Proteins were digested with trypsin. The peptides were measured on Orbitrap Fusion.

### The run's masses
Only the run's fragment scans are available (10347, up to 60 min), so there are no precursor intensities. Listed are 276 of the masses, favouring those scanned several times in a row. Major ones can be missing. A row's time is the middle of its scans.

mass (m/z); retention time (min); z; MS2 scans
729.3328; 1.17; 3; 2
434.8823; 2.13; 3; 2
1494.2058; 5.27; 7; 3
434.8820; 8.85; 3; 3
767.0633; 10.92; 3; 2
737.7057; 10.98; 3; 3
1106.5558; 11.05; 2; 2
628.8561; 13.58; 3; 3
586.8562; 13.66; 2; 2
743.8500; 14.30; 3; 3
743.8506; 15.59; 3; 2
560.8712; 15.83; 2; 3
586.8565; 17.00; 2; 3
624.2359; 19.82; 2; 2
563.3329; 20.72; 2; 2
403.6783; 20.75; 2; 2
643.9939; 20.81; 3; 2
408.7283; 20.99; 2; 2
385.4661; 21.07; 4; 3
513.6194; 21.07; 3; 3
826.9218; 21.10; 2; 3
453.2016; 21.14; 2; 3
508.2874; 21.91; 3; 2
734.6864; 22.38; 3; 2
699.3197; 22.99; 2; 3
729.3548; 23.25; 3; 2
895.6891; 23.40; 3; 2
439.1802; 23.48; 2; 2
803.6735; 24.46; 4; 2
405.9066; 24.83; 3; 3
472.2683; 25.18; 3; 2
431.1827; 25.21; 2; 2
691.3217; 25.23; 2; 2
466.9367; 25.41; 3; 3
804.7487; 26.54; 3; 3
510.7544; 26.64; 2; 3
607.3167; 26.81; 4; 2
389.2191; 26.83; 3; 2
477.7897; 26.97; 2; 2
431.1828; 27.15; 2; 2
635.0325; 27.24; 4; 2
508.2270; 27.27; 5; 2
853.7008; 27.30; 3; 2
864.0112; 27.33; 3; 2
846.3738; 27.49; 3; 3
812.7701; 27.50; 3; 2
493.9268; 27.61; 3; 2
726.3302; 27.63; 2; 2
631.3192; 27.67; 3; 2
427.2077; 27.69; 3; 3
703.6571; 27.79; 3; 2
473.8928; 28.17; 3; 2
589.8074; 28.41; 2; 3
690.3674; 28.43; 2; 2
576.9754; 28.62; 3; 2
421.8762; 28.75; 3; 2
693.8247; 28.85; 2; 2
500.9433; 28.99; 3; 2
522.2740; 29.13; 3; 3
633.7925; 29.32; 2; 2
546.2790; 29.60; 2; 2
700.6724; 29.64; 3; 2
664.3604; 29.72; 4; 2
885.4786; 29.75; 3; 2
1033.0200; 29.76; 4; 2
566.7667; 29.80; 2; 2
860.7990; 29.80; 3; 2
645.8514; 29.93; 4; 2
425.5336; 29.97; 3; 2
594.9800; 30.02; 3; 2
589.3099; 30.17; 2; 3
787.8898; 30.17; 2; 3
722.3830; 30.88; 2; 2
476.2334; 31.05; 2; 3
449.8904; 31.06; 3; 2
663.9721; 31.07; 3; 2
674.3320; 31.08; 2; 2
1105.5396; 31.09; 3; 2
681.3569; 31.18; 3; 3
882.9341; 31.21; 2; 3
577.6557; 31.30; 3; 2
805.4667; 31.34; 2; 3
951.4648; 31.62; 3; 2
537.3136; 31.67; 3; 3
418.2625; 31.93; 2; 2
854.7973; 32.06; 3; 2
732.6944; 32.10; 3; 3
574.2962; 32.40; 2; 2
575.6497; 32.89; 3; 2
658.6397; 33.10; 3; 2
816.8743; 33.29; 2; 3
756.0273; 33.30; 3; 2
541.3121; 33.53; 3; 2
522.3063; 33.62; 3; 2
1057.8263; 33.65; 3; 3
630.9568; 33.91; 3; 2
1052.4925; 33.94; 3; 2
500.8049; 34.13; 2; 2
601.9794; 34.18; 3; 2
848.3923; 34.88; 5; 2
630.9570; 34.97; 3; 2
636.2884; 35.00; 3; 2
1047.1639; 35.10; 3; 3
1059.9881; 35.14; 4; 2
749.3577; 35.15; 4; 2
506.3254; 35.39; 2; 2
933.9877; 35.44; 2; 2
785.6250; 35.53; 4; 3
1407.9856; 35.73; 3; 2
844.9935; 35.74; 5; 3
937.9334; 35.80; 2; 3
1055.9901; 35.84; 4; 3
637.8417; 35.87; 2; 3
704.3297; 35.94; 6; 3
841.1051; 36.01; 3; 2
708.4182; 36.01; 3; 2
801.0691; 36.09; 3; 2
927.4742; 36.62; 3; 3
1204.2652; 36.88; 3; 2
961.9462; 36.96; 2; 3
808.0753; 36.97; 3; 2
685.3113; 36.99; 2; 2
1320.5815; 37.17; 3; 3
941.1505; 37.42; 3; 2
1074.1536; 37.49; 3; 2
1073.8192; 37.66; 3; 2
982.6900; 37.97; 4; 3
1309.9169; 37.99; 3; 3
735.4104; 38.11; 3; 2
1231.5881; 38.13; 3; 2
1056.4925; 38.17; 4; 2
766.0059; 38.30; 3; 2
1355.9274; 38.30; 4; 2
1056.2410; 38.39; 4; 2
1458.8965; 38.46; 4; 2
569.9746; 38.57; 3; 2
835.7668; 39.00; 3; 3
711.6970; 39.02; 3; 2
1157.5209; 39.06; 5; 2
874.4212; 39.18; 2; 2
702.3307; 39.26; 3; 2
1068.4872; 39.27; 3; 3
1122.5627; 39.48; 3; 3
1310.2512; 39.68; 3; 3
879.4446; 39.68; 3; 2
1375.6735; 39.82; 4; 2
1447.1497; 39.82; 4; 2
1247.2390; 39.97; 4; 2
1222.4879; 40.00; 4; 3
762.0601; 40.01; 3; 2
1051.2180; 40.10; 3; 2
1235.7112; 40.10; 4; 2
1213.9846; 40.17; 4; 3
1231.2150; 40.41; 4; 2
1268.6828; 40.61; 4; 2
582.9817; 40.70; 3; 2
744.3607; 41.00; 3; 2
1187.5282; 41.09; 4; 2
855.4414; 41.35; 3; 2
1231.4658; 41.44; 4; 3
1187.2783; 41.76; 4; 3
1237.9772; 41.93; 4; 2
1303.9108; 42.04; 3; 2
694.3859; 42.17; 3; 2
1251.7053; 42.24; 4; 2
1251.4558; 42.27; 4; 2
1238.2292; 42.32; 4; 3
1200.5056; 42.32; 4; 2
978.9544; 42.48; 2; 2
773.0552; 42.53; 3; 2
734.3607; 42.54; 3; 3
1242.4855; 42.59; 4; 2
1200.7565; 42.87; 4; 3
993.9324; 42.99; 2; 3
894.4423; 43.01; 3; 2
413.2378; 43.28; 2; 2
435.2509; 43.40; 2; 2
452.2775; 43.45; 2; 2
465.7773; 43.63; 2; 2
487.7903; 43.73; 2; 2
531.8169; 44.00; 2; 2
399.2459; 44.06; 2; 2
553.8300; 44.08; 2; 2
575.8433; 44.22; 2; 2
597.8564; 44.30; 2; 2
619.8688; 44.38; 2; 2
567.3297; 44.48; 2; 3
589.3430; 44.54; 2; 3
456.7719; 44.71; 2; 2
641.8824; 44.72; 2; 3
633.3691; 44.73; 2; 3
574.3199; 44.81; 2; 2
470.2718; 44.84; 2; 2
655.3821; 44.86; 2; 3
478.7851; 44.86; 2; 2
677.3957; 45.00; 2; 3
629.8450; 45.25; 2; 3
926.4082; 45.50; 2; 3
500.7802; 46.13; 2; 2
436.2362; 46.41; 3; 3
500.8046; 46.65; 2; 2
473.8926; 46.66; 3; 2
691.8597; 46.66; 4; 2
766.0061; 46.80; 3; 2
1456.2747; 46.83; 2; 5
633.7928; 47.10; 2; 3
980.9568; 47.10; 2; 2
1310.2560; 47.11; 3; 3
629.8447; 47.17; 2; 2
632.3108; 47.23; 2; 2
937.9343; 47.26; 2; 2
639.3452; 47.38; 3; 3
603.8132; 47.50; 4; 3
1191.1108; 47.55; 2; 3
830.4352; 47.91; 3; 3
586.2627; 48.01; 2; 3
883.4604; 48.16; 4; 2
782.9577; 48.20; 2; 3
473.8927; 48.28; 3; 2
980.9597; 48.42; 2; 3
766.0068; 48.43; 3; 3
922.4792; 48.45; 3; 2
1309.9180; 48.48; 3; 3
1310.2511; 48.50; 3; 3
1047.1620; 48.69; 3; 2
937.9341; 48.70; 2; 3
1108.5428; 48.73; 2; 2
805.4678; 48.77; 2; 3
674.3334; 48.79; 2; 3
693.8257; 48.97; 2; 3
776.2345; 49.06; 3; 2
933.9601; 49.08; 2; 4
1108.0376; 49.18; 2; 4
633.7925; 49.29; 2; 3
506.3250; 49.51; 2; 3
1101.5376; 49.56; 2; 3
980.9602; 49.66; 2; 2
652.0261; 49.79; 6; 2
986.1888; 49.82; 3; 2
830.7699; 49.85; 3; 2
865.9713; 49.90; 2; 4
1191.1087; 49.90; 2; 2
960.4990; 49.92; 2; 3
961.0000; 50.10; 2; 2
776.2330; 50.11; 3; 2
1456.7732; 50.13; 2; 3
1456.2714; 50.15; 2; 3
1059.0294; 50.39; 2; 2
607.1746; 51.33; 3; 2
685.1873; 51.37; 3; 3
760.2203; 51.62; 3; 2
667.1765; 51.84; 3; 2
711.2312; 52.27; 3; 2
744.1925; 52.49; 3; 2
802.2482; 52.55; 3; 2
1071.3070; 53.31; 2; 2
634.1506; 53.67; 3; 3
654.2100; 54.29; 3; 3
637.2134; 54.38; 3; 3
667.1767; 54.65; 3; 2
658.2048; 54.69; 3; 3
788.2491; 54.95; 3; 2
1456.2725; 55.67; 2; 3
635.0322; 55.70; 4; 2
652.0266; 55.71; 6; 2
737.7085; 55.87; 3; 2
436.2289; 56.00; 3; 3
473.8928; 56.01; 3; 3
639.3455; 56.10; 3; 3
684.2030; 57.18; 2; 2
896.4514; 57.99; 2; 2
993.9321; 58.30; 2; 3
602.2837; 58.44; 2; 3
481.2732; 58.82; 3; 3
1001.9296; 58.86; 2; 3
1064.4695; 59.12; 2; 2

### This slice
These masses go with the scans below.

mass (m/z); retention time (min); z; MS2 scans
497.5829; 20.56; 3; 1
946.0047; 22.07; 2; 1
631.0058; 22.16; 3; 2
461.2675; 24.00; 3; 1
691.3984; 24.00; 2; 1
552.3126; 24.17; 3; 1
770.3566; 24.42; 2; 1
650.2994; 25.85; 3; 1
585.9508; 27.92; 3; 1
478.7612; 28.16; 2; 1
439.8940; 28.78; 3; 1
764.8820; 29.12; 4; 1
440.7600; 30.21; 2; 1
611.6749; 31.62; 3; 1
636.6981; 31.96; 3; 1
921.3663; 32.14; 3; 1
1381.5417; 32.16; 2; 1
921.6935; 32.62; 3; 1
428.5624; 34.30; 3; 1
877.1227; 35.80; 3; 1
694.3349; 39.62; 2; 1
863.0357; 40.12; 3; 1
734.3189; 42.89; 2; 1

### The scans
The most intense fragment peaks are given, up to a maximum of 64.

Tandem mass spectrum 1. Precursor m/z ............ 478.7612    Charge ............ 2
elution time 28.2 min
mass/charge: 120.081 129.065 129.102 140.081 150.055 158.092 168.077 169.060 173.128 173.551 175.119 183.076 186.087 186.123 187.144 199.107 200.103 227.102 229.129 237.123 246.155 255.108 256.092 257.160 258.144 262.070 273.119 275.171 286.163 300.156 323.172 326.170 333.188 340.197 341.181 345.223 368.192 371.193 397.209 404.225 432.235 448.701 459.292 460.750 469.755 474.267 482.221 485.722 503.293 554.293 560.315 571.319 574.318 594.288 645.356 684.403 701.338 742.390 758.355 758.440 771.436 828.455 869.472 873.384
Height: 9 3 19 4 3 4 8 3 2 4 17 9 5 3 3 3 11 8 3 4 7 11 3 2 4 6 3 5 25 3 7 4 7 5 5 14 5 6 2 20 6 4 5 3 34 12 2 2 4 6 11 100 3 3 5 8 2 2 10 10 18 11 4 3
Putative peptide: QGSLPEVAR
Estimated confidence: confident
Annotated peaks:
571.319	y5
469.755	precursor-18(2+)
286.163	y5(2+)
771.436	y7
175.119	y1
345.223	y3
474.267	y4
255.108	b3-18
828.455	y8
684.403	y6
168.077	b2-18
227.102	internal PE
246.155	y2
554.293	y5-17
368.192	b4-18
186.087	b2
258.144	internal GSL
158.092	a2
326.170	internal PEV
256.092	b3-17
300.156	internal EVA
273.119	b3
199.107	internal PE-28
594.288	b6-18
169.060	b2-17
229.129	y2-17
397.209	internal PEVA

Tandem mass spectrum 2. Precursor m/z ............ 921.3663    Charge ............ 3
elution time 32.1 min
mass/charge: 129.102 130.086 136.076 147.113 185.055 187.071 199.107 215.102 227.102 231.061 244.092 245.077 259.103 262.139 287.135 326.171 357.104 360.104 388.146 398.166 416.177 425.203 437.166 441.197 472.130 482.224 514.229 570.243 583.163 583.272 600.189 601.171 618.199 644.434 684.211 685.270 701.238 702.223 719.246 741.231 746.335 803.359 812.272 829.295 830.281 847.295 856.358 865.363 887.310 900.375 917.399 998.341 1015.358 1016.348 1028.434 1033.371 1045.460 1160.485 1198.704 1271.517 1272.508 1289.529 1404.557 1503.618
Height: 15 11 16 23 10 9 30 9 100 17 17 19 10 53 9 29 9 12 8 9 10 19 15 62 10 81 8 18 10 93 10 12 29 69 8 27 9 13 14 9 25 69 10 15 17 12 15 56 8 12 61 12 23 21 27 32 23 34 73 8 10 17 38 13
Putative peptide: DDSGNETGAGEPEVDEDQNGYTGYDK
Estimated confidence: confident
Annotated peaks:
227.102	internal EP
583.272	y5
482.224	y4
803.359	y7
441.197	internal PEVD
917.399	y8
865.363	y15(2+)
262.139	y2
1404.557	y12
1160.485	y10
1033.371	b11
199.107	internal EP-28
326.171	internal PEV
618.199	b6
685.270	internal PEVDED
1028.434	y9-17
746.335	y6
1045.460	y9
1015.358	b11-18
147.113	y1
1016.348	b11-17
245.077	internal DE
425.203	y3
570.243	internal PEVDE
231.061	b2
830.281	b9-17
1289.529	y11
244.092	internal NE
136.076	Imm-Y
437.166	internal TGYD
829.295	b9-18
129.102	y1-18
856.358	y15-18(2+)
719.246	b7
702.223	b7-17
1503.618	y13
900.375	y8-17
360.104	internal DED
601.171	b6-17
130.086	y1-17
472.130	b5-17
1272.508	y11-17
259.103	internal SGN
600.189	b6-18
187.071	internal GE
357.104	b4-18
287.135	internal TGAG
701.238	b7-18
215.102	internal VD
388.146	internal SGNE
514.229	y9-18(2+)
1271.517	y11-18

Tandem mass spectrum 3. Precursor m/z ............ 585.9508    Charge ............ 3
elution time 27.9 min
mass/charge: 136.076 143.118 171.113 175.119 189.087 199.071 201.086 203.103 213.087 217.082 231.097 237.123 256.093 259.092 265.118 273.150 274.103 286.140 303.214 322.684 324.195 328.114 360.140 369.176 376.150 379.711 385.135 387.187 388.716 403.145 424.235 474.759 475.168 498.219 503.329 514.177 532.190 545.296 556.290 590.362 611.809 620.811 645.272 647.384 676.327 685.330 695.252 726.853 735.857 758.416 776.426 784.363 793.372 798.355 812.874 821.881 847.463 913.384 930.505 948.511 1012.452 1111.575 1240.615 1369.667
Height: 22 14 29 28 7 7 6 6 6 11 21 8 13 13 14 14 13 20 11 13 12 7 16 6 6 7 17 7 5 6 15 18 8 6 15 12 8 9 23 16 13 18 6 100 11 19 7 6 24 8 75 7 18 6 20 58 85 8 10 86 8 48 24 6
Putative peptide: LGDTEEYTAEGSSIKR
Estimated confidence: confident
Annotated peaks:
647.384	y6
948.511	y9
847.463	y8
776.426	y7
821.881	y15(2+)
1111.575	y10
171.113	b2
175.119	y1
1240.615	y11
735.857	y13(2+)
556.290	y10(2+)
136.076	Imm-Y
231.097	internal TE
286.140	b3
812.874	y15-18(2+)
685.330	y12(2+)
620.811	y11(2+)
793.372	y14(2+)
474.759	y9(2+)
360.140	internal TEE
590.362	y5
503.329	y4
424.235	y8(2+)
143.118	a2
265.118	internal YT
611.809	y11-18(2+)
256.093	internal GDT-18
259.092	internal EE
274.103	internal GDT
324.195	y6(2+)
303.214	y2
676.327	y12-18(2+)
217.082	internal DT
930.505	y9-18
758.416	y7-18
475.168	internal DTEE
237.123	internal YT-28
387.187	b4
189.087	internal DT-28
199.071	internal DT-18
784.363	y14-18(2+)
379.711	y7-18(2+)
369.176	b4-18
213.087	internal TE-18
201.086	internal AE
498.219	b5-18
726.853	y13-18(2+)
1369.667	y12
203.103	internal TE-28
403.145	internal GDTE
645.272	b6
388.716	y7(2+)

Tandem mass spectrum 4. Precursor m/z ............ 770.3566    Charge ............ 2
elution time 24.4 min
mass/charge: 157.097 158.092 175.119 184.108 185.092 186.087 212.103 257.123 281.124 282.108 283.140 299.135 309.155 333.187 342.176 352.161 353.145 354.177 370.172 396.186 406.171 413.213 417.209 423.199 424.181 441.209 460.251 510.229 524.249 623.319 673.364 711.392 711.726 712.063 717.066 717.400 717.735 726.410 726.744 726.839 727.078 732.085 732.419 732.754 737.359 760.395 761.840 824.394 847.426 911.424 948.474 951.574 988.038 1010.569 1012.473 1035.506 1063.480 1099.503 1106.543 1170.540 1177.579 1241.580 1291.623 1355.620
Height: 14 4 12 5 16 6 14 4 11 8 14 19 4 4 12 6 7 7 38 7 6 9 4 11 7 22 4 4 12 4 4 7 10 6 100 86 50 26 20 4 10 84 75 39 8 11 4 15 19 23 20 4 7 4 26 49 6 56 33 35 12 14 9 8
Putative peptide: SPNAASTSSNVTM[+15.9949]TR
Estimated confidence: confident
Annotated peaks:
1099.503	y10
1035.506	y10-64
370.172	b4
1170.540	y11
1106.543	y11-64
1012.473	y9
911.424	y8
441.209	b5
948.474	y9-64
299.135	b3
847.426	y8-64
185.092	b2
824.394	y7
157.097	a2
283.140	internal PNA
1241.580	y12
524.249	y4
175.119	y1
342.176	a4
1177.579	y12-64
423.199	y3
281.124	b3-18
760.395	y7-64
413.213	a5
1291.623	y13-64
1355.620	y13
737.359	y6
282.108	b3-17
353.145	b4-17
354.177	internal PNAA
424.181	b5-17
352.161	b4-18
406.171	y3-17
510.229	b6-18
460.251	y4-64
257.123	internal NAA
726.839	y14(2+)
761.840	precursor-17(2+)
673.364	y6-64
158.092	y1-17
623.319	y5

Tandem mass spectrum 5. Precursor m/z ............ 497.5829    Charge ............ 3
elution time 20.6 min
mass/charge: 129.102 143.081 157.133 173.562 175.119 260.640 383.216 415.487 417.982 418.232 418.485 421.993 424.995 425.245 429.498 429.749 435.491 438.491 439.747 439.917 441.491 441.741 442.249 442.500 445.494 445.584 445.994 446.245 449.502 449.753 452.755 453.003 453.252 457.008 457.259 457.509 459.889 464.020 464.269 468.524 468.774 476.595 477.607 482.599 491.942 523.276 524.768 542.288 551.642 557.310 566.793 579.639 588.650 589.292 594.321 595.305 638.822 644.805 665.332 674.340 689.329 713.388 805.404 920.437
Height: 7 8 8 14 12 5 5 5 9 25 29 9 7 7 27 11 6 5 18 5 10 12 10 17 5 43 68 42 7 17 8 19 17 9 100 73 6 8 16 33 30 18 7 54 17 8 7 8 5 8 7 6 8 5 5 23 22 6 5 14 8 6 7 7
Putative peptide: IAEEKDSPTHHAR
Estimated confidence: fairly confident
Annotated peaks:
175.119	y1
157.133	a2
689.329	y12(2+)
920.437	y8
524.768	y9(2+)
805.404	y7
459.889	y12(3+)
644.805	y11-18(2+)
260.640	y4(2+)
383.216	y3
589.292	y10(2+)

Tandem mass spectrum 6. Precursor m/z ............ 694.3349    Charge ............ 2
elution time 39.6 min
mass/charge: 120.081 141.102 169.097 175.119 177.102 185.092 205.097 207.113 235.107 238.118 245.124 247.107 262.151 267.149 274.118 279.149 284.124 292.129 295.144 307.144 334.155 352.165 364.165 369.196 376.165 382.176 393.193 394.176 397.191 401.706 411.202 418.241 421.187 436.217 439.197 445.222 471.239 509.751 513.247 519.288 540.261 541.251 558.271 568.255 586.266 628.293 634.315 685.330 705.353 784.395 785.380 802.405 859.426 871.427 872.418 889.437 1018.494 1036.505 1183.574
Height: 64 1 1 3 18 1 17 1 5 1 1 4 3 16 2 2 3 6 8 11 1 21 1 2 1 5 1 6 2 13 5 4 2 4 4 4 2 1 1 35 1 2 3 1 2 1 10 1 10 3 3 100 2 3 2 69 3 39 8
Putative peptide: GFFFSPADTGVSR
Estimated confidence: confident
Annotated peaks:
802.405	y8
889.437	y9
120.081	Imm-F
1036.505	y10
519.288	y5
352.165	b3
177.102	a2
205.097	b2
267.149	internal FF-28
401.706	y8(2+)
705.353	y7
634.315	y6
1183.574	y11
295.144	internal FF
235.107	internal FS
382.176	internal FFS
445.222	y9(2+)
436.217	y9-18(2+)
418.241	y4
175.119	y1
558.271	a5
871.427	y9-18
785.380	y8-17
262.151	y2
1018.494	y10-18
784.395	y8-18
284.124	internal PAD
872.418	y9-17
586.266	b5
685.330	precursor-18(2+)
207.113	internal FS-28
169.097	internal PA
509.751	y10-18(2+)
364.165	internal FFS-18
245.124	y2-17
185.092	internal SP
141.102	internal PA-28
568.255	b5-18
334.155	b3-18
393.193	y8-17(2+)

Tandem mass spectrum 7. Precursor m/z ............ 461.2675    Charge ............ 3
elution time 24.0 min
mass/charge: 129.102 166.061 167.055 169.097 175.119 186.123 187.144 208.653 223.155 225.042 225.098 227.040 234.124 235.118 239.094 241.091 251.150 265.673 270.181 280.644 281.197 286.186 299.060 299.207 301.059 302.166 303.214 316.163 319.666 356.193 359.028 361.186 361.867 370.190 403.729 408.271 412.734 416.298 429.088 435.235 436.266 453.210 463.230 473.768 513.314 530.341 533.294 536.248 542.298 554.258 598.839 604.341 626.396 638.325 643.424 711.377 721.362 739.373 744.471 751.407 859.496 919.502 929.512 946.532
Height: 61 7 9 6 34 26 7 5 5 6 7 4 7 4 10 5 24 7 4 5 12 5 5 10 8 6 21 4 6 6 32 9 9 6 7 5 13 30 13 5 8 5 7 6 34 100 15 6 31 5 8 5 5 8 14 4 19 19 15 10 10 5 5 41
Putative peptide: GKLHSDTINLKR
Estimated confidence: confident
Annotated peaks:
530.341	y4
946.532	y8
175.119	y1
513.314	y4-17
542.298	y9(2+)
416.298	y3
186.123	b2
251.150	internal LH
303.214	y2
739.373	b7
721.362	b7-18
533.294	y9-18(2+)
744.471	y6
643.424	y5
281.197	b3-18
299.207	b3
859.496	y7
361.867	y9(3+)
361.186	b7-18(2+)
436.266	b4
638.325	b6
598.839	y10(2+)
225.098	internal HS
265.673	y4(2+)
169.097	b2-17
473.768	y8(2+)
370.190	b7(2+)
319.666	b6(2+)
453.210	internal LHSD
929.512	y8-17
626.396	y5-17
604.341	b11(2+)
408.271	a4
208.653	y3(2+)
223.155	internal LH-28
286.186	y2-17
711.377	a7

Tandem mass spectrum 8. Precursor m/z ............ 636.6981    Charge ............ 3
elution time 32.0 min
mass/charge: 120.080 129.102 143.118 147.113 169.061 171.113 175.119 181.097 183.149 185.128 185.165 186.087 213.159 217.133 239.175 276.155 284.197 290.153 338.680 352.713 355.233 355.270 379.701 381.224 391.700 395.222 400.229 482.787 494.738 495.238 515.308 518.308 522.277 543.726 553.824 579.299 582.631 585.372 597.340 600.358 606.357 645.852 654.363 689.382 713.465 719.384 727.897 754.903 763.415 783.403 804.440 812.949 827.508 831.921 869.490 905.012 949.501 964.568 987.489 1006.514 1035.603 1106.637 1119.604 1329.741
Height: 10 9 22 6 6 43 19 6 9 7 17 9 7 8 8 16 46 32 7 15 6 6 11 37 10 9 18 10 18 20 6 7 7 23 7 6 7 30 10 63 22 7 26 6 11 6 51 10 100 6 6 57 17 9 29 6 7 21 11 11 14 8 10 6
Putative peptide: VALVAFNSAAHNKPSLIR
Estimated confidence: confident
Annotated peaks:
763.415	y14(2+)
812.949	y15(2+)
727.897	y13(2+)
284.197	b3
171.113	b2
585.372	y5
869.490	y16(2+)
654.363	y12(2+)
143.118	a2
964.568	y8
175.119	y1
185.165	internal LV-28
827.508	y7
1035.603	y9
713.465	y6
754.903	y14-17(2+)
482.787	y8(2+)
597.340	y11(2+)
120.080	Imm-F
1106.637	y10
518.308	y9(2+)
645.852	y12-17(2+)
185.128	internal AL
213.159	internal LV
553.824	y10(2+)
905.012	y17(2+)
355.233	internal ALVA
719.384	y13-17(2+)
804.440	y15-17(2+)

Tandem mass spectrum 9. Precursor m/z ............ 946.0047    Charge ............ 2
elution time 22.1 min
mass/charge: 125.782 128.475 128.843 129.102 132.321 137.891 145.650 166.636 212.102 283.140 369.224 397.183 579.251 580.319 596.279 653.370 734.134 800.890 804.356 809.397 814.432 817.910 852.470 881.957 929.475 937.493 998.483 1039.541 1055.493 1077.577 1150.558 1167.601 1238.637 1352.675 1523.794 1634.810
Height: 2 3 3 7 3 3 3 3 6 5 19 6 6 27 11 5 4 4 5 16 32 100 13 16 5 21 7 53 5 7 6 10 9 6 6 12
Putative peptide: KKPNANAQPQPHPNPPR
Estimated confidence: confident
Annotated peaks:
817.910	y15(2+)
1039.541	y9
814.432	y7
580.319	y5
937.493	precursor-17(2+)
369.224	y3
809.397	y15-17(2+)
881.957	y16(2+)
852.470	b8
1634.810	y15
596.279	internal PNANAQ
1167.601	y10
1238.637	y11
1077.577	b10
212.102	internal PN
1352.675	y12
397.183	internal PNAN
653.370	b6
283.140	internal PNA

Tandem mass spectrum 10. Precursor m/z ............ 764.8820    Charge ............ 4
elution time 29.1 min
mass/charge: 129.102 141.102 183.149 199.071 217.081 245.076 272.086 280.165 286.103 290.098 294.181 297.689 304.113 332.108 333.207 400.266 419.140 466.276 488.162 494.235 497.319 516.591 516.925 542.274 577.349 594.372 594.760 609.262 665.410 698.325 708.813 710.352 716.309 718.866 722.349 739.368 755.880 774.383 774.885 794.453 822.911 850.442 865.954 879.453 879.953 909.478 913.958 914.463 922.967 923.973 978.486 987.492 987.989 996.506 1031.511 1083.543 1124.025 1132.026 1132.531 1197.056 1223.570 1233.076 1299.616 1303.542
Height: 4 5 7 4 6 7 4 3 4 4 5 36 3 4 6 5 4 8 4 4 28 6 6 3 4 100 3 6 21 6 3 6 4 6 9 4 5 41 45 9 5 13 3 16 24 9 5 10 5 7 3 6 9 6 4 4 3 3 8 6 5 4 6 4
Putative peptide: APTSHDLKPPNNFQPISESSDEAPPPRK
Estimated confidence: confident
Annotated peaks:
594.372	y5
774.885	b14(2+)+i
774.383	b14(2+)
297.689	y5(2+)
497.319	y4
879.953	b16(2+)+i
665.410	y6
879.453	b16(2+)
850.442	b8
914.463	b17-18(2+)+i
794.453	y7
987.989	b18(2+)+i
909.478	y8
722.349	b7
245.076	internal DE
987.492	b18(2+)
1299.616	y12
710.352	b13(2+)
996.506	y9
333.207	y6(2+)
698.325	internal PPNNFQ
217.081	internal SE
516.925	b14(3+)+i
609.262	b6
516.591	b14(3+)
822.911	b15(2+)
922.967	b17(2+)
1223.570	b23-17(2+)
913.958	b17-18(2+)
141.102	a2
400.266	y3
272.086	internal SSD-18
1083.543	y10
332.108	internal SDE
290.098	internal SSD
129.102	y1-18
286.103	internal SES-18
419.140	internal ESSD
494.235	b5
577.349	y5-17
199.071	internal SE-18
304.113	internal SES
542.274	y10(2+)
1132.026	b21(2+)

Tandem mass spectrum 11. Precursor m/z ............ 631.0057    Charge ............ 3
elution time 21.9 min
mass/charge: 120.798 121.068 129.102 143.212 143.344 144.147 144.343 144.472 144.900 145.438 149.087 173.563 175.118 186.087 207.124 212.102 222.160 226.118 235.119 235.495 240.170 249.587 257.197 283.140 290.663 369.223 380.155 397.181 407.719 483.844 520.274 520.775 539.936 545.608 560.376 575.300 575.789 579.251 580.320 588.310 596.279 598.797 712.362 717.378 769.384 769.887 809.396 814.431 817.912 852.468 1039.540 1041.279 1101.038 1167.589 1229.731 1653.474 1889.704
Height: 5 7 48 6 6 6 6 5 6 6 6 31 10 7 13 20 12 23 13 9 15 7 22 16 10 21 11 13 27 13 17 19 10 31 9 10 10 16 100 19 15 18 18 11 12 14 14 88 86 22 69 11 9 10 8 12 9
Same neutral mass as scan 9, in a different charge state and at about the same time. The peaks in common include that scan's b8, y3, y5, y7, y9 and y15(2+).
Putative peptide: KKPNANAQPQPHPNPPR
Estimated confidence: confident
Annotated peaks:
580.320	y5
814.431	y7
817.912	y15(2+)
1039.540	y9
129.102	b2(2+)
545.608	y15(3+)
407.719	y7(2+)
226.118	internal QP
852.468	b8
257.197	b2
369.223	y3
212.102	internal PN
588.310	y16(3+)
520.775	y9(2+)+i
712.362	y13(2+)
520.274	y9(2+)
283.140	internal PNA
240.170	b2-17
596.279	internal PNANAQ
809.396	y15-17(2+)
769.887	y14(2+)+i
207.124	internal PH-28
235.119	internal PH
397.181	internal PNAN
769.384	y14(2+)
717.378	y6
175.118	y1
575.789	y10-17(2+)
290.663	y5(2+)
186.087	internal NA

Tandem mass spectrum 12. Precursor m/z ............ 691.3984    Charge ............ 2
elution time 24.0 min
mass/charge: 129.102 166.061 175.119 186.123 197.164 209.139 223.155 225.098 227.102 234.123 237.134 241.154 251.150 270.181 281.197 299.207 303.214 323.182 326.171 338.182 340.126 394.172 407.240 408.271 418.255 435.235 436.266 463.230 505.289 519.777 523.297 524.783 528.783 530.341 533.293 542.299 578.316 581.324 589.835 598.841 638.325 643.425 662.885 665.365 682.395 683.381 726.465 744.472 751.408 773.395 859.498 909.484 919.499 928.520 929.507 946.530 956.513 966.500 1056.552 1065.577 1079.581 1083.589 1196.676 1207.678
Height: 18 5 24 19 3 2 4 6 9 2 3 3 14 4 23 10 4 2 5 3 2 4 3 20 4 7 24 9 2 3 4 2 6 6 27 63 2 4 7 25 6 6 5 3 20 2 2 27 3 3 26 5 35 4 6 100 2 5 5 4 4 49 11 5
The same neutral mass as scan 7, at another charge and at about the same time. Recurring here: that scan's y2, y4, y5, y6, y7, y8, y9(2+) and y10(2+).
Putative peptide: GKLHSDTINLKR
Estimated confidence: confident
Annotated peaks:
946.530	y8
542.299	y9(2+)
1083.589	y9
533.293	y9-18(2+)
744.472	y6
859.498	y7
598.841	y10(2+)
175.119	y1
436.266	b4
281.197	b3-18
682.395	precursor-18(2+)
408.271	a4
186.123	b2
251.150	internal LH
1196.676	y10
299.207	b3
589.835	y10-18(2+)
638.325	b6
530.341	y4
643.425	y5
929.507	y8-17
225.098	internal HS
966.500	b9
1207.678	b11
662.885	y11(2+)
223.155	internal LH-28
928.520	y8-18
303.214	y2
1079.581	b10
418.255	b4-18
523.297	b5
1065.577	y9-18
338.182	internal LHS
340.126	internal HSD
505.289	b5-18
726.465	y6-18
Looks chimeric with: PEVHPAFANSGKK, charge 2, m/z 691.36; its peaks: b2 227.102, b3 326.171, b4 463.230, y7 751.408, y9 919.499, y10 1056.552

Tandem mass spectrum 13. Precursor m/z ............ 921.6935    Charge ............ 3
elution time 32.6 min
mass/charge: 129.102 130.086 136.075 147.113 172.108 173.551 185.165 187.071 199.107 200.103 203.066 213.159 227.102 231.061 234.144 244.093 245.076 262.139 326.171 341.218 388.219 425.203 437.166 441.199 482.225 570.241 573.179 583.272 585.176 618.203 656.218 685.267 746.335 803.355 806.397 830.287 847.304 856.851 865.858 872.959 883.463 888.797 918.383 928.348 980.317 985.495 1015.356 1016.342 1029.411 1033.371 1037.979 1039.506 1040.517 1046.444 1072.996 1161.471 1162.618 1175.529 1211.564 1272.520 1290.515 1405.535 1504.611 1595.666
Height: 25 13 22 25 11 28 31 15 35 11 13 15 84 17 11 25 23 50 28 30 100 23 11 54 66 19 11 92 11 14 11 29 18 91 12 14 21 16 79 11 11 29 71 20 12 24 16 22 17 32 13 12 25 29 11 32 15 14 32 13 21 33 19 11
Compared with scan 2, the neutral mass is about 0.98 Da heavier. Recurring here: scan 2's b11, y1, y2, y3, y4, y5, y6 and y7. Moved by the same mass: scan 2's y8 to 918.383, y9 to 1046.444, y10 to 1161.471, y11 to 1290.515, y12 to 1405.535.
Putative peptide: DDSGNETGAGEPEVDEDQN[+0.9840]GYTGYDK
Estimated confidence: confident
Annotated peaks:
583.272	y5
803.355	y7
227.102	internal EP
865.858	y15(2+)
918.383	y8
482.225	y4
441.199	internal PEVD
262.139	y2
199.107	internal EP-28
1405.535	y12
1161.471	y10
1033.371	b11
1046.444	y9
685.267	internal PEVDED
326.171	internal PEV
244.093	internal NE
147.113	y1
129.102	y1-18
245.076	internal DE
425.203	y3
1016.342	b11-17
136.075	Imm-Y
1290.515	y11
847.304	b9
1504.611	y13
570.241	internal PEVDE
746.335	y6
231.061	b2
1029.411	y9-17
1015.356	b11-18
856.851	y15-18(2+)
187.071	internal GE
830.287	b9-17
618.203	b6
203.066	a2
130.086	y1-17
437.166	internal N[+0.9840]GYT

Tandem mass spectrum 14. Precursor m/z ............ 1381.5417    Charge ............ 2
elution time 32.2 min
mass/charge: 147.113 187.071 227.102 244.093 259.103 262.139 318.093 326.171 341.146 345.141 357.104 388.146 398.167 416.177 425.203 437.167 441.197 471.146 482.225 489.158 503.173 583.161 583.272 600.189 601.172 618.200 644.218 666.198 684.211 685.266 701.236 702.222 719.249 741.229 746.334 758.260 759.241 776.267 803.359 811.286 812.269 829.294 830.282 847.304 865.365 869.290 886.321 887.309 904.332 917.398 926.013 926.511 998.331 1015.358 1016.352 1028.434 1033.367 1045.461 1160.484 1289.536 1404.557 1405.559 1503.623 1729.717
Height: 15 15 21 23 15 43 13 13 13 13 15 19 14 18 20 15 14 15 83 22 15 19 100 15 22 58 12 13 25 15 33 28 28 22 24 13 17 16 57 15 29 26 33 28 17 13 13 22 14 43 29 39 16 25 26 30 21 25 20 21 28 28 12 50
Same neutral mass as scan 2, at another charge and at about the same time. Recurring here: that scan's y7, y8, y9, y10, y11, y12, y13 and y15(2+).
Putative peptide: DDSGNETGAGEPEVDEDQNGYTGYDK
Estimated confidence: confident
Annotated peaks:
583.272	y5
482.225	y4
618.200	b6
803.359	y7
1729.717	y15
262.139	y2
917.398	y8
830.282	b9-17
701.236	b7-18
1028.434	y9-17
847.304	b9
1405.559	y12+i
702.222	b7-17
1404.557	y12
719.249	b7
829.294	b9-18
1016.352	b11-17
1045.461	y9
1015.358	b11-18
746.334	y6
244.093	internal NE
601.172	b6-17
489.158	b5
887.309	b10-17
1033.367	b11
227.102	internal EP
1289.536	y11
425.203	y3
1160.484	y10
388.146	internal SGNE
759.241	b8-17
865.365	y15(2+)
776.267	b8
259.103	internal SGN
147.113	y1
187.071	internal GE
600.189	b6-18
471.146	b5-18
437.167	internal TGYD
685.266	internal PEVDED
357.104	b4-18
441.197	internal PEVD
904.332	b10
345.141	internal NET
758.260	b8-18
318.093	b3
326.171	internal PEV
886.321	b10-18
1503.623	y13

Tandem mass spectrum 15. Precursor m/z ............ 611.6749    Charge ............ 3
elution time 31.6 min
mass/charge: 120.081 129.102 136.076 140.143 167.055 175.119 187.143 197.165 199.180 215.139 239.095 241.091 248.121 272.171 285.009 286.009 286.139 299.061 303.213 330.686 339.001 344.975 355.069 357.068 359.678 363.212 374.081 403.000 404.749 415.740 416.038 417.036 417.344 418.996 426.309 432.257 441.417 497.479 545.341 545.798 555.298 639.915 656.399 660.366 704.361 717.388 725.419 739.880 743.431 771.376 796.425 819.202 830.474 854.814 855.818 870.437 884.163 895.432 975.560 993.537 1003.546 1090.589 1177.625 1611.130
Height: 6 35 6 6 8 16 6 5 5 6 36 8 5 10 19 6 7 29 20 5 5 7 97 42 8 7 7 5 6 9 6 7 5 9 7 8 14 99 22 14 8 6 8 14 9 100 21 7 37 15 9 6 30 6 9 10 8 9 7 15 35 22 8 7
Putative peptide: KLLATESPYIGDIEKR
Estimated confidence: confident
Annotated peaks:
717.388	y6
743.431	b7
1003.546	b9
830.474	y7
545.341	y4
1090.589	y9
725.419	b7-18
303.213	y2
175.119	y1
993.537	y8
660.366	y5
545.798	y9(2+)
796.425	y14(2+)
704.361	y12(2+)
415.740	y7(2+)
656.399	b6
1177.625	y10
432.257	y3
286.139	internal IGD
739.880	y13(2+)
363.212	b7-18(2+)
426.309	b4
136.076	Imm-Y
330.686	y5(2+)

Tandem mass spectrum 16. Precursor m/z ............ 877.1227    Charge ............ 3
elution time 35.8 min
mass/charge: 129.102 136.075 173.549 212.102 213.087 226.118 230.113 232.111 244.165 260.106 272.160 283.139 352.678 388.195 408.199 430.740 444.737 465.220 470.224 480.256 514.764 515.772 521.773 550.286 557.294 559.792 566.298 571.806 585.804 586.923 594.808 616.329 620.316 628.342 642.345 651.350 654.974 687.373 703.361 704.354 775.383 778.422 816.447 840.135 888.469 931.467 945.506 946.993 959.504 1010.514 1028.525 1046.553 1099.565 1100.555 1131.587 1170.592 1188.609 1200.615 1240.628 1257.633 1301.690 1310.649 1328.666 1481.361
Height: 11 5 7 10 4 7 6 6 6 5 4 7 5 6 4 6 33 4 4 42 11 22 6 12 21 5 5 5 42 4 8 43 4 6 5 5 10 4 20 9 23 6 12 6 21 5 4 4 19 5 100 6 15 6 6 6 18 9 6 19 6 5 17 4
Putative peptide: AAGAHGPAAALAATGIAGTAPDLSPSAE[+14.0157]AK
Estimated confidence: leaning
Annotated peaks:
1028.525	y10
616.329	y6
585.804	b15-18(2+)
480.256	b12(2+)
444.737	b11(2+)
775.383	b10
515.772	b13(2+)
888.469	b11
557.294	b14-18(2+)
703.361	y7
959.504	b12
1257.633	y13
1188.609	b15
1328.666	y14
1099.565	y11
550.286	y11(2+)
816.447	y8
129.102	y1-18
514.764	y10(2+)
212.102	internal ATG-18
1200.615	y12
704.354	b9
594.808	b15(2+)
226.118	internal GPA
1131.587	b14
388.195	b10(2+)
1301.690	b16
230.113	internal ATG
1170.592	b15-18
1310.649	y14-18
352.678	b9(2+)
566.298	b14(2+)
1010.514	y10-18
651.350	b16(2+)
931.467	y9
642.345	b16-18(2+)
213.087	internal PD
470.224	internal PSAE[+14.0157]A
620.316	y13-18(2+)
272.160	internal TGI
408.199	b5
465.220	b6

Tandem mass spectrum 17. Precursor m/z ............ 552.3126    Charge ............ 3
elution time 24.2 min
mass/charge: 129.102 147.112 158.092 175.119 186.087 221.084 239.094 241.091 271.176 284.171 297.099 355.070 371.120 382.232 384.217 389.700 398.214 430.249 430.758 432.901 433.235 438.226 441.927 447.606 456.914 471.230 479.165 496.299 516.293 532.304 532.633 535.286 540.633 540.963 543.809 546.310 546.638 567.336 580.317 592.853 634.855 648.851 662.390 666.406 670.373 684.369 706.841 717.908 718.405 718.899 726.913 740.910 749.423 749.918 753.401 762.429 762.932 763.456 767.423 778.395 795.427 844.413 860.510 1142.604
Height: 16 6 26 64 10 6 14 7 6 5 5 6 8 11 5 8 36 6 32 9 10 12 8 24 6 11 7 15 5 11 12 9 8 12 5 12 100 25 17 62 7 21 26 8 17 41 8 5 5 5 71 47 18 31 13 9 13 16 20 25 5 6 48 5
Putative peptide: NAERPARPPVAHALR
Estimated confidence: confident
Annotated peaks:
546.638	precursor-17(3+)
726.913	y13-17(2+)
175.119	y1
592.853	y11(2+)
860.510	y8
740.910	b14(2+)
684.369	b13(2+)
398.214	b7(2+)
430.758	y8(2+)
662.390	y12-17(2+)
158.092	a2
778.395	b7-17
567.336	y5
447.606	y12(3+)
648.851	b12(2+)
767.423	a7
580.317	b11(2+)
763.456	y7
496.299	y4
762.932	y14-17(2+)+i
438.226	b8-17(2+)
546.310	precursor-18(3+)
471.230	b4
382.232	y7(2+)
186.087	b2
762.429	y14-17(2+)
389.700	b7-17(2+)
666.406	y6
271.176	y2-17
284.171	y5(2+)
1142.604	b11-17
795.427	b7

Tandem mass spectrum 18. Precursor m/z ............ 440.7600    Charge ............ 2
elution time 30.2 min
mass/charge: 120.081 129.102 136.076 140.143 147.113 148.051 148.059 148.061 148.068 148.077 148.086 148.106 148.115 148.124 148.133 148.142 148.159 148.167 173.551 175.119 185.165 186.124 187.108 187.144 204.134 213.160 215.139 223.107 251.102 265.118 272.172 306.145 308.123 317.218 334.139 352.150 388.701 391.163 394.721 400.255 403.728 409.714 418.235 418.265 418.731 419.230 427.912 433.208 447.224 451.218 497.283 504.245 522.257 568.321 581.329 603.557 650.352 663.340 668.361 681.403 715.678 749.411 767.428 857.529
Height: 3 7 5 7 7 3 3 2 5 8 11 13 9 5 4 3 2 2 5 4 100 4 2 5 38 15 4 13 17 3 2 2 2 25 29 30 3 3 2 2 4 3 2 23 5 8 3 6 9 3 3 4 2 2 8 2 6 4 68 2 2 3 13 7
Putative peptide: LVSYTIGK
Estimated confidence: confident
Annotated peaks:
185.165	a2
668.361	y6
204.134	y2
352.150	internal SYT
334.139	internal SYT-18
317.218	y3
418.265	y4
251.102	internal SY
213.160	b2
223.107	internal SY-28
767.428	y7
581.329	y5
129.102	y1-18
147.113	y1
650.352	y6-18
136.076	Imm-Y
187.144	internal TI-28
186.124	y2-18
215.139	internal TI
451.218	internal VSYT
749.411	y7-18
265.118	internal YT
187.108	y2-17
400.255	y4-18

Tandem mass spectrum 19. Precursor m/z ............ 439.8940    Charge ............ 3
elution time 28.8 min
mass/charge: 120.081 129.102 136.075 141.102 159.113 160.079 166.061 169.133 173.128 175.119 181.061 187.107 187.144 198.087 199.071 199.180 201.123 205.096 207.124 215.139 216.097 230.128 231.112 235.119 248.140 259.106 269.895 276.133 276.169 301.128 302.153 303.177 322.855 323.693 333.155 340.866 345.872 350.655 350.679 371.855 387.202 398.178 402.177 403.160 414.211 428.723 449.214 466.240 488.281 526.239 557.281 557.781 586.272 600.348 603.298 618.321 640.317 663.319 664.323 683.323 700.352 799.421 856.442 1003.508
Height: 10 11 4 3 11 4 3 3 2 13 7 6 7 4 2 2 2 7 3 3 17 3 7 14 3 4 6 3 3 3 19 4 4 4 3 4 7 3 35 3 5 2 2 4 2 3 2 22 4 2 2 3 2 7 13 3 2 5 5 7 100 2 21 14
Putative peptide: VSQFGVPHYQR
Estimated confidence: confident
Annotated peaks:
700.352	y5
350.679	y5(2+)
466.240	y3
856.442	y7
302.153	y4(2+)
216.097	internal SQ
1003.508	y8
235.119	internal PH
175.119	y1
603.298	y4
159.113	a2
120.081	Imm-F
205.096	internal FG
683.323	y5-17
187.107	b2
136.075	Imm-Y
198.087	internal SQ-18
303.177	y2
333.155	internal QFG
276.133	internal QF
618.321	b6
248.140	internal QF-28
428.723	y7(2+)
207.124	internal PH-28
301.128	internal HY
586.272	y4-17
449.214	y3-17
799.421	y6
526.239	internal PHYQ

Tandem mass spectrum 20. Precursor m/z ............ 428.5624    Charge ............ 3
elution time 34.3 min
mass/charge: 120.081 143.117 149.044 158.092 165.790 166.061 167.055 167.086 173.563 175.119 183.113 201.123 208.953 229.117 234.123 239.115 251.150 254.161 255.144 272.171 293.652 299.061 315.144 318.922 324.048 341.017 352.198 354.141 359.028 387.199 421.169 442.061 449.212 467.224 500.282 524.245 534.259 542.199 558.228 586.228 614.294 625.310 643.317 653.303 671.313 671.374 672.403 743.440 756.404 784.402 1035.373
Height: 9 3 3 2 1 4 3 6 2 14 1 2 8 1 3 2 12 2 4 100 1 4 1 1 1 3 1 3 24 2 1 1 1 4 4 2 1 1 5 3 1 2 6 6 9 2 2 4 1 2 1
Putative peptide: IHTDFGIIDPR
Estimated confidence: confident
Annotated peaks:
272.171	y2
175.119	y1
251.150	b2
671.313	b6
120.081	Imm-F
653.303	b6-18
643.317	a6
500.282	y4
467.224	b4
255.144	y2-17
354.141	internal HTD
239.115	internal HT
784.402	b7
254.161	y2-18
387.199	y3
158.092	y1-17
201.123	internal ID-28
614.294	b5
229.117	internal ID
352.198	b3
449.212	b4-18
756.404	a7
421.169	internal TDFG

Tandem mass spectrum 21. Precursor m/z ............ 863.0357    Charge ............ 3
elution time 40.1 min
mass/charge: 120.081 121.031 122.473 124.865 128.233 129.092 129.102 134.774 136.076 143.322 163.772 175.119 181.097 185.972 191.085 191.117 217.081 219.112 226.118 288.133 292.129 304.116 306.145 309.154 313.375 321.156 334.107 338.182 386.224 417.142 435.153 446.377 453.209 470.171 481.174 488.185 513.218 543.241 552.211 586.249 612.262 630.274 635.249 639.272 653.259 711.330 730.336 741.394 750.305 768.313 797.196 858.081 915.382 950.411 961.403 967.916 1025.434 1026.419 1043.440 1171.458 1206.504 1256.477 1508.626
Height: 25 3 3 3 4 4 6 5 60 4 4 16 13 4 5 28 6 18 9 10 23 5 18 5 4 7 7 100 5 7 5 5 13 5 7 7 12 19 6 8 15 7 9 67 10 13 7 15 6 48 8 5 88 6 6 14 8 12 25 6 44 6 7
Putative peptide: AFSMDTPGATTDSVYQFEGEDYR
Estimated confidence: confident
Annotated peaks:
338.182	y2
915.382	y7
639.272	y5
136.076	Imm-Y
768.313	y6
1206.504	y9
191.117	a2
1043.440	y8
120.081	Imm-F
292.129	internal YQ
543.241	internal PGATTD
306.145	b3
219.112	b2
175.119	y1
967.916	y17(2+)
453.209	y3
1026.419	y8-17
513.218	y8-18(2+)
653.259	b6
288.133	b3-18
635.249	b6-18
226.118	internal PGA
1025.434	y8-18
481.174	internal FSMD
334.107	internal SMD
321.156	y2-17
217.081	internal DT
552.211	b5
961.403	b10-18
750.305	b7
435.153	internal SMDT
304.116	internal TDS

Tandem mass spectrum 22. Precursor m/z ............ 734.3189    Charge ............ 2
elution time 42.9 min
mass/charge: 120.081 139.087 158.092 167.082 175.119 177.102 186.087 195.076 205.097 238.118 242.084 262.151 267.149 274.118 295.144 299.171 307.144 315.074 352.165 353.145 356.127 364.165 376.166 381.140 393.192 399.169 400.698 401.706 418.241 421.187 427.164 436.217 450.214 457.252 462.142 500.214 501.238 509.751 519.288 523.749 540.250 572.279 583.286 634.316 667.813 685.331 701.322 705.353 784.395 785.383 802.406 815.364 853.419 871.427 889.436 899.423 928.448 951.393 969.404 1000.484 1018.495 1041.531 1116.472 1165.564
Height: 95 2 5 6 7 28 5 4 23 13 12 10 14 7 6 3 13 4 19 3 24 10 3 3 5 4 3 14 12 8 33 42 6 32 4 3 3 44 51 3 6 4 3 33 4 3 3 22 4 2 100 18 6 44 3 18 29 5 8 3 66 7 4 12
Relative to scan 6, this peptide measures about 79.97 Da heavier. Shared peaks include scan 6's y1, y2, y4, y5, y6, y7, y8 and y8(2+). Moved by the same mass: that scan's y9 to 969.404, y10 to 1116.472.
Putative peptide: GFFFS[+79.9663]PADTGVSR
Estimated confidence: confident
Annotated peaks:
802.406	y8
120.081	Imm-F
1018.495	y10-98
519.288	y5
871.427	y9-98
509.751	y10-98(2+)
436.217	y9-98(2+)
634.316	y6
177.102	a2
205.097	b2
705.353	y7
352.165	b3
401.706	y8(2+)
267.149	internal FF-28
418.241	y4
1165.564	y11-98
262.151	y2
969.404	y9
175.119	y1
295.144	internal FF
951.393	y9-18
158.092	y1-17
393.192	y8-17(2+)
462.142	internal FFS[+79.9663]
1116.472	y10
784.395	y8-18
315.074	internal FS[+79.9663]
583.286	y11-98(2+)
685.331	precursor-98(2+)
785.383	y8-17

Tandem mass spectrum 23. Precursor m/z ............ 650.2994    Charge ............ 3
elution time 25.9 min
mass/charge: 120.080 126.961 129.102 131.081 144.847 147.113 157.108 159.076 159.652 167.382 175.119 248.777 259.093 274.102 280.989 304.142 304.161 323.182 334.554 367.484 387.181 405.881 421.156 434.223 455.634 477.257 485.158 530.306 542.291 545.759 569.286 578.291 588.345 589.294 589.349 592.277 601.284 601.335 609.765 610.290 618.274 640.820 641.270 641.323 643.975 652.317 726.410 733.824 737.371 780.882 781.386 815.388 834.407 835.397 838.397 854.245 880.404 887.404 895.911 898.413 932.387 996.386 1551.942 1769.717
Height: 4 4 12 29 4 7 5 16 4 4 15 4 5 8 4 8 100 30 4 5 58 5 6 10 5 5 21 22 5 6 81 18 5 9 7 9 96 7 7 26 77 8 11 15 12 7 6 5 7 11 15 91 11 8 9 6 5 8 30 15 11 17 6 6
Putative peptide: SADDSGINVSRNPSDASEK
Estimated confidence: fairly confident
Annotated peaks:
618.274	y6-18
895.911	y17(2+)
131.081	a2
159.076	b2
781.386	y15(2+)+i
129.102	y1-18
780.882	y15(2+)
434.223	y4
838.397	y16(2+)
887.404	y17-17(2+)
274.102	b3
652.317	y12(2+)
737.371	y14(2+)
147.113	y1
545.759	y10(2+)

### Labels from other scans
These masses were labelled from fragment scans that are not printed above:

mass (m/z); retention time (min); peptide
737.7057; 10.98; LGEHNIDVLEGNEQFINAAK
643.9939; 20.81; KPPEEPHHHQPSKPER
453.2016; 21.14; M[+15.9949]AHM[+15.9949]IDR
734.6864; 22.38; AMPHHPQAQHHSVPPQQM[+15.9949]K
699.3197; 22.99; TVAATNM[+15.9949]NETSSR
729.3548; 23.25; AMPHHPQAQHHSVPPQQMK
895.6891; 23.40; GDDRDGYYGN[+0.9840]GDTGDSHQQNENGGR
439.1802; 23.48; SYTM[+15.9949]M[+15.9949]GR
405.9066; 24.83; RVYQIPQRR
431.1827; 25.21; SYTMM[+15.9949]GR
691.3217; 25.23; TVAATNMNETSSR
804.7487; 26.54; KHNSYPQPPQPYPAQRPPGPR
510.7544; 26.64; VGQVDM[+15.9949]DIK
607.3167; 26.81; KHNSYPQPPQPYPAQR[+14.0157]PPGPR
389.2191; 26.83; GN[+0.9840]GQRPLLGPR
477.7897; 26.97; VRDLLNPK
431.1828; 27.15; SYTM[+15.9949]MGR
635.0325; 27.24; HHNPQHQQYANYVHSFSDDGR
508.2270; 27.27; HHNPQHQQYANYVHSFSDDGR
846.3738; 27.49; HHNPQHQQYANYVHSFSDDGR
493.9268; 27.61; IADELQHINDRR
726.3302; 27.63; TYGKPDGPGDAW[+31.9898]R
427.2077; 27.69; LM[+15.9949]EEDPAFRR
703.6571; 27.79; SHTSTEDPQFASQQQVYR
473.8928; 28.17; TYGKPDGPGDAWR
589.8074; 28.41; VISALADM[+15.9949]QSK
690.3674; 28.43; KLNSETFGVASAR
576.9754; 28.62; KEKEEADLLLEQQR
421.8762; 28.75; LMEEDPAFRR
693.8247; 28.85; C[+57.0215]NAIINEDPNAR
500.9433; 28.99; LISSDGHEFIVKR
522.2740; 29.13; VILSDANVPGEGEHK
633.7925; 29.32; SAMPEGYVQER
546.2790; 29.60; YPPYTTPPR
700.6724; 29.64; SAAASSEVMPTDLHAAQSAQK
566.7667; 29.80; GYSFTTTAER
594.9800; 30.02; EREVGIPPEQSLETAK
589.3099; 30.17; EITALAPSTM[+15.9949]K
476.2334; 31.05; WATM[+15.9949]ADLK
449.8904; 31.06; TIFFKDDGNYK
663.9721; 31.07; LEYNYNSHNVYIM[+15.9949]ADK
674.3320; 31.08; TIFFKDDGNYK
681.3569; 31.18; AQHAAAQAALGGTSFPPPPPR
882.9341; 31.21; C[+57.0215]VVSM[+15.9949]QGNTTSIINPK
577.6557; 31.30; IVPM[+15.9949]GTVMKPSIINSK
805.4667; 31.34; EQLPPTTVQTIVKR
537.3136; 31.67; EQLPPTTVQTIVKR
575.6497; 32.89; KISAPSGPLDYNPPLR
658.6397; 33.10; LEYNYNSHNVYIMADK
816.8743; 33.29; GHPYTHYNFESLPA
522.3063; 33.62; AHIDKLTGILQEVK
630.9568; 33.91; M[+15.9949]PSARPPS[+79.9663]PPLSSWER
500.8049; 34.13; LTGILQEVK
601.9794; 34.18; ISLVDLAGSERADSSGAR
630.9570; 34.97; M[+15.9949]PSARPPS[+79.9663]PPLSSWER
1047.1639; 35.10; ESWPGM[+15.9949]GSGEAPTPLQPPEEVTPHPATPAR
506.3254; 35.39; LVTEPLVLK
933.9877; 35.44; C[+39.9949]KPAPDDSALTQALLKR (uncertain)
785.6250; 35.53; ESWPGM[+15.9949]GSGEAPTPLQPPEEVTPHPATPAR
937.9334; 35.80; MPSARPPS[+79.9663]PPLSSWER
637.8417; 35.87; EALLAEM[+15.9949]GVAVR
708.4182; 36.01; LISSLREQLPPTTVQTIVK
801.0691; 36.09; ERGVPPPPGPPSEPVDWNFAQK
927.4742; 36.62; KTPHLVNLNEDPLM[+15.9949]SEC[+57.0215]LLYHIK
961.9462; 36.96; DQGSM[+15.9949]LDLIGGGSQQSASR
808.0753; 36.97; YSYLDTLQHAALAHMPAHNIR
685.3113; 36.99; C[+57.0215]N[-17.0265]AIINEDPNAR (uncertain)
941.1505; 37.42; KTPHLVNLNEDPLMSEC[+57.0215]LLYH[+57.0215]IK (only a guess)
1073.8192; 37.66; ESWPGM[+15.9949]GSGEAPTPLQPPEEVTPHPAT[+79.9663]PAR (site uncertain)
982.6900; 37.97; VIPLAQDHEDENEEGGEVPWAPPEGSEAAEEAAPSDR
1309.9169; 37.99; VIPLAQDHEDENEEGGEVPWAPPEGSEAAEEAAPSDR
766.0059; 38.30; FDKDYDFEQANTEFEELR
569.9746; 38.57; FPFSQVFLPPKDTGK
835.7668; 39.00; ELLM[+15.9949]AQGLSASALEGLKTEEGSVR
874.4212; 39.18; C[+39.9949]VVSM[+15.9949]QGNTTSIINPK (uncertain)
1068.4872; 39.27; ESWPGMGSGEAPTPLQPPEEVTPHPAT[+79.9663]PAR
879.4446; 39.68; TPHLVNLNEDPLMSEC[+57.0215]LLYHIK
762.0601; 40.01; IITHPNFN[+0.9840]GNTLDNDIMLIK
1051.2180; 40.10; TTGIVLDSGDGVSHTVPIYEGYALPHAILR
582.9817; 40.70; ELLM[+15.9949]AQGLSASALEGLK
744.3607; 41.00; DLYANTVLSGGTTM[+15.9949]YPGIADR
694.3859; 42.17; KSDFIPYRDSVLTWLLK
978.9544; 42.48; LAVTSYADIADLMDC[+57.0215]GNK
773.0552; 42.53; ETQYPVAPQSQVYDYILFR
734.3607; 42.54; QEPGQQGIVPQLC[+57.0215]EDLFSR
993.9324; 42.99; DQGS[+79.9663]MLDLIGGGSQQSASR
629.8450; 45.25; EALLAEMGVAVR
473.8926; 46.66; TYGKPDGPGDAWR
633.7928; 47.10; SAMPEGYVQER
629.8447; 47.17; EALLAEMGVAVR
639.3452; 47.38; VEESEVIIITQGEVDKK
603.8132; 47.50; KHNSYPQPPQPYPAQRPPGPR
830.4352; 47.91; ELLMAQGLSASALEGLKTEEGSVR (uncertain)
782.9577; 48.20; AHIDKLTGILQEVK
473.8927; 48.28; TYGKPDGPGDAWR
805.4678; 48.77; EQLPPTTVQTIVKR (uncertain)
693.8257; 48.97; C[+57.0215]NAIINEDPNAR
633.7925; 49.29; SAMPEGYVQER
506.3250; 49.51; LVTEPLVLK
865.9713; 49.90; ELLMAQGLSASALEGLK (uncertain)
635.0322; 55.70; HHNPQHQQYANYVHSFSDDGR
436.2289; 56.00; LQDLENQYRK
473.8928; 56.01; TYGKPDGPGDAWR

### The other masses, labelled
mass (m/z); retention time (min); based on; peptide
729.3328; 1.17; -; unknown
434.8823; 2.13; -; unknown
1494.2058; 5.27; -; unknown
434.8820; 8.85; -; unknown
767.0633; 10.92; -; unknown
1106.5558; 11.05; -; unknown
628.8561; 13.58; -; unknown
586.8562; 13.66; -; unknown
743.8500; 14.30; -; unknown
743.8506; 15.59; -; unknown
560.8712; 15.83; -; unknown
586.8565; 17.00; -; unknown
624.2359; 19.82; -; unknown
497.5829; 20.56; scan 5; IAEEKDSPTHHAR
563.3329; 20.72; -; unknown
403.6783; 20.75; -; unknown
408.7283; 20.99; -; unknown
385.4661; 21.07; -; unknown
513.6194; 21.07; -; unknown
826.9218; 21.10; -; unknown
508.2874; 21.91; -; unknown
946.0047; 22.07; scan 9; KKPNANAQPQPHPNPPR
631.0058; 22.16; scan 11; KKPNANAQPQPHPNPPR
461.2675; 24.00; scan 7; GKLHSDTINLKR
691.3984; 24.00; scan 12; GKLHSDTINLKR
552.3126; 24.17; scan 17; NAERPARPPVAHALR
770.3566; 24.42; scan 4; SPNAASTSSNVTM[+15.9949]TR
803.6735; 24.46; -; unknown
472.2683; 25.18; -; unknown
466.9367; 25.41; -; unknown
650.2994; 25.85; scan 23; SADDSGINVSRNPSDASEK
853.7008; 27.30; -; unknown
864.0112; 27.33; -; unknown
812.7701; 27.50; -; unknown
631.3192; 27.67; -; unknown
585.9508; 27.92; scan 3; LGDTEEYTAEGSSIKR
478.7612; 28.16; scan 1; QGSLPEVAR
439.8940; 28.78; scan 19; VSQFGVPHYQR
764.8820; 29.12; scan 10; APTSHDLKPPNNFQPISESSDEAPPPRK
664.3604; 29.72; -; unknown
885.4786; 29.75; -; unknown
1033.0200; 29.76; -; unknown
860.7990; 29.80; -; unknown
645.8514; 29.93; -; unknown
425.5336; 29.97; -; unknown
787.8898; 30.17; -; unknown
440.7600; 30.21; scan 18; LVSYTIGK
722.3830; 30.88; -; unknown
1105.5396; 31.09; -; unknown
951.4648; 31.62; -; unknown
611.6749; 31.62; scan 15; KLLATESPYIGDIEKR
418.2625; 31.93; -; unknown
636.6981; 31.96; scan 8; VALVAFNSAAHNKPSLIR
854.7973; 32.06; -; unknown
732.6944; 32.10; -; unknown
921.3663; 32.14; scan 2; DDSGNETGAGEPEVDEDQNGYTGYDK
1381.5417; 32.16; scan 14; DDSGNETGAGEPEVDEDQNGYTGYDK
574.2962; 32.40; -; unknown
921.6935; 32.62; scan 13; DDSGNETGAGEPEVDEDQN[+0.9840]GYTGYDK
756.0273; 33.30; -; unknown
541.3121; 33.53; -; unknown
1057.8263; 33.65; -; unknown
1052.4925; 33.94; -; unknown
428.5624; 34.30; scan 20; IHTDFGIIDPR
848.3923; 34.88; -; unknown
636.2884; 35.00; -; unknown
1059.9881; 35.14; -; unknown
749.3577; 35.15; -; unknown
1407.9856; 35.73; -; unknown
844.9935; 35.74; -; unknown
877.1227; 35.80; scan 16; AAGAHGPAAALAATGIAGTAPDLSPSAE[+14.0157]AK (uncertain)
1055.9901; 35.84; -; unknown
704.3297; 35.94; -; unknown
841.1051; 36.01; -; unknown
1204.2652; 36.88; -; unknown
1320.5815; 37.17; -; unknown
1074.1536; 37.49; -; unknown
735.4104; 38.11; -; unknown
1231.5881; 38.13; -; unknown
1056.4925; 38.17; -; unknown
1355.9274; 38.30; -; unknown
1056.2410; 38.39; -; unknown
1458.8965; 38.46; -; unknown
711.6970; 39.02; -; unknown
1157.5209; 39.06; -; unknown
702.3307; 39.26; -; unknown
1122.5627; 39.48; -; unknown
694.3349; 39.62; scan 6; GFFFSPADTGVSR
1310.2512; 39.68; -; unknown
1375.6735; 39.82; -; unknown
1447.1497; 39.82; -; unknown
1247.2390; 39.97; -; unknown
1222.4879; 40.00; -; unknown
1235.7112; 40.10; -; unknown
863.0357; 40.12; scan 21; AFSMDTPGATTDSVYQFEGEDYR
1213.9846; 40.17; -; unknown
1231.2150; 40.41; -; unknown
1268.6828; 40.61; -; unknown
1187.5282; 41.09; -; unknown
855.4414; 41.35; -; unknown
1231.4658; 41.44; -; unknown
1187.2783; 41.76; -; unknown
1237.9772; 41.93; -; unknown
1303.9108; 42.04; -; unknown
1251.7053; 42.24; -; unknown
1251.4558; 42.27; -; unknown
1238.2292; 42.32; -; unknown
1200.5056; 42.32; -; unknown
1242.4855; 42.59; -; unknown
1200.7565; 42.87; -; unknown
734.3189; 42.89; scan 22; GFFFS[+79.9663]PADTGVSR
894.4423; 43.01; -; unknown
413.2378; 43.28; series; likely an ethoxylated polymer, in a series 44.026 Da apart in neutral mass
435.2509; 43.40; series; likely an ethoxylated polymer, in a series 44.026 Da apart in neutral mass
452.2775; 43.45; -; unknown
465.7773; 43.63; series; likely an ethoxylated polymer, in a series 44.026 Da apart in neutral mass
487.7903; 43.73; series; likely an ethoxylated polymer, in a series 44.026 Da apart in neutral mass
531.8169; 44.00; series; likely an ethoxylated polymer, in a series 44.026 Da apart in neutral mass
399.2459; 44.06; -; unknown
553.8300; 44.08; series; likely an ethoxylated polymer, in a series 44.026 Da apart in neutral mass
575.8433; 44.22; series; likely an ethoxylated polymer, in a series 44.026 Da apart in neutral mass
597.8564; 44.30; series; likely an ethoxylated polymer, in a series 44.026 Da apart in neutral mass
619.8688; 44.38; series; likely an ethoxylated polymer, in a series 44.026 Da apart in neutral mass
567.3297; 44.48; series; likely an ethoxylated polymer, in a series 44.026 Da apart in neutral mass
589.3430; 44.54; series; likely an ethoxylated polymer, in a series 44.026 Da apart in neutral mass
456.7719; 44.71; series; likely an ethoxylated polymer, in a series 44.026 Da apart in neutral mass
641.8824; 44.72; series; likely an ethoxylated polymer, in a series 44.026 Da apart in neutral mass
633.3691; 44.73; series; likely an ethoxylated polymer, in a series 44.026 Da apart in neutral mass
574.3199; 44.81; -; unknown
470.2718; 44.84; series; likely an ethoxylated polymer, in a series 44.026 Da apart in neutral mass
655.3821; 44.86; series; likely an ethoxylated polymer, in a series 44.026 Da apart in neutral mass
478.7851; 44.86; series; likely an ethoxylated polymer, in a series 44.026 Da apart in neutral mass
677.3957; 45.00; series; likely an ethoxylated polymer, in a series 44.026 Da apart in neutral mass
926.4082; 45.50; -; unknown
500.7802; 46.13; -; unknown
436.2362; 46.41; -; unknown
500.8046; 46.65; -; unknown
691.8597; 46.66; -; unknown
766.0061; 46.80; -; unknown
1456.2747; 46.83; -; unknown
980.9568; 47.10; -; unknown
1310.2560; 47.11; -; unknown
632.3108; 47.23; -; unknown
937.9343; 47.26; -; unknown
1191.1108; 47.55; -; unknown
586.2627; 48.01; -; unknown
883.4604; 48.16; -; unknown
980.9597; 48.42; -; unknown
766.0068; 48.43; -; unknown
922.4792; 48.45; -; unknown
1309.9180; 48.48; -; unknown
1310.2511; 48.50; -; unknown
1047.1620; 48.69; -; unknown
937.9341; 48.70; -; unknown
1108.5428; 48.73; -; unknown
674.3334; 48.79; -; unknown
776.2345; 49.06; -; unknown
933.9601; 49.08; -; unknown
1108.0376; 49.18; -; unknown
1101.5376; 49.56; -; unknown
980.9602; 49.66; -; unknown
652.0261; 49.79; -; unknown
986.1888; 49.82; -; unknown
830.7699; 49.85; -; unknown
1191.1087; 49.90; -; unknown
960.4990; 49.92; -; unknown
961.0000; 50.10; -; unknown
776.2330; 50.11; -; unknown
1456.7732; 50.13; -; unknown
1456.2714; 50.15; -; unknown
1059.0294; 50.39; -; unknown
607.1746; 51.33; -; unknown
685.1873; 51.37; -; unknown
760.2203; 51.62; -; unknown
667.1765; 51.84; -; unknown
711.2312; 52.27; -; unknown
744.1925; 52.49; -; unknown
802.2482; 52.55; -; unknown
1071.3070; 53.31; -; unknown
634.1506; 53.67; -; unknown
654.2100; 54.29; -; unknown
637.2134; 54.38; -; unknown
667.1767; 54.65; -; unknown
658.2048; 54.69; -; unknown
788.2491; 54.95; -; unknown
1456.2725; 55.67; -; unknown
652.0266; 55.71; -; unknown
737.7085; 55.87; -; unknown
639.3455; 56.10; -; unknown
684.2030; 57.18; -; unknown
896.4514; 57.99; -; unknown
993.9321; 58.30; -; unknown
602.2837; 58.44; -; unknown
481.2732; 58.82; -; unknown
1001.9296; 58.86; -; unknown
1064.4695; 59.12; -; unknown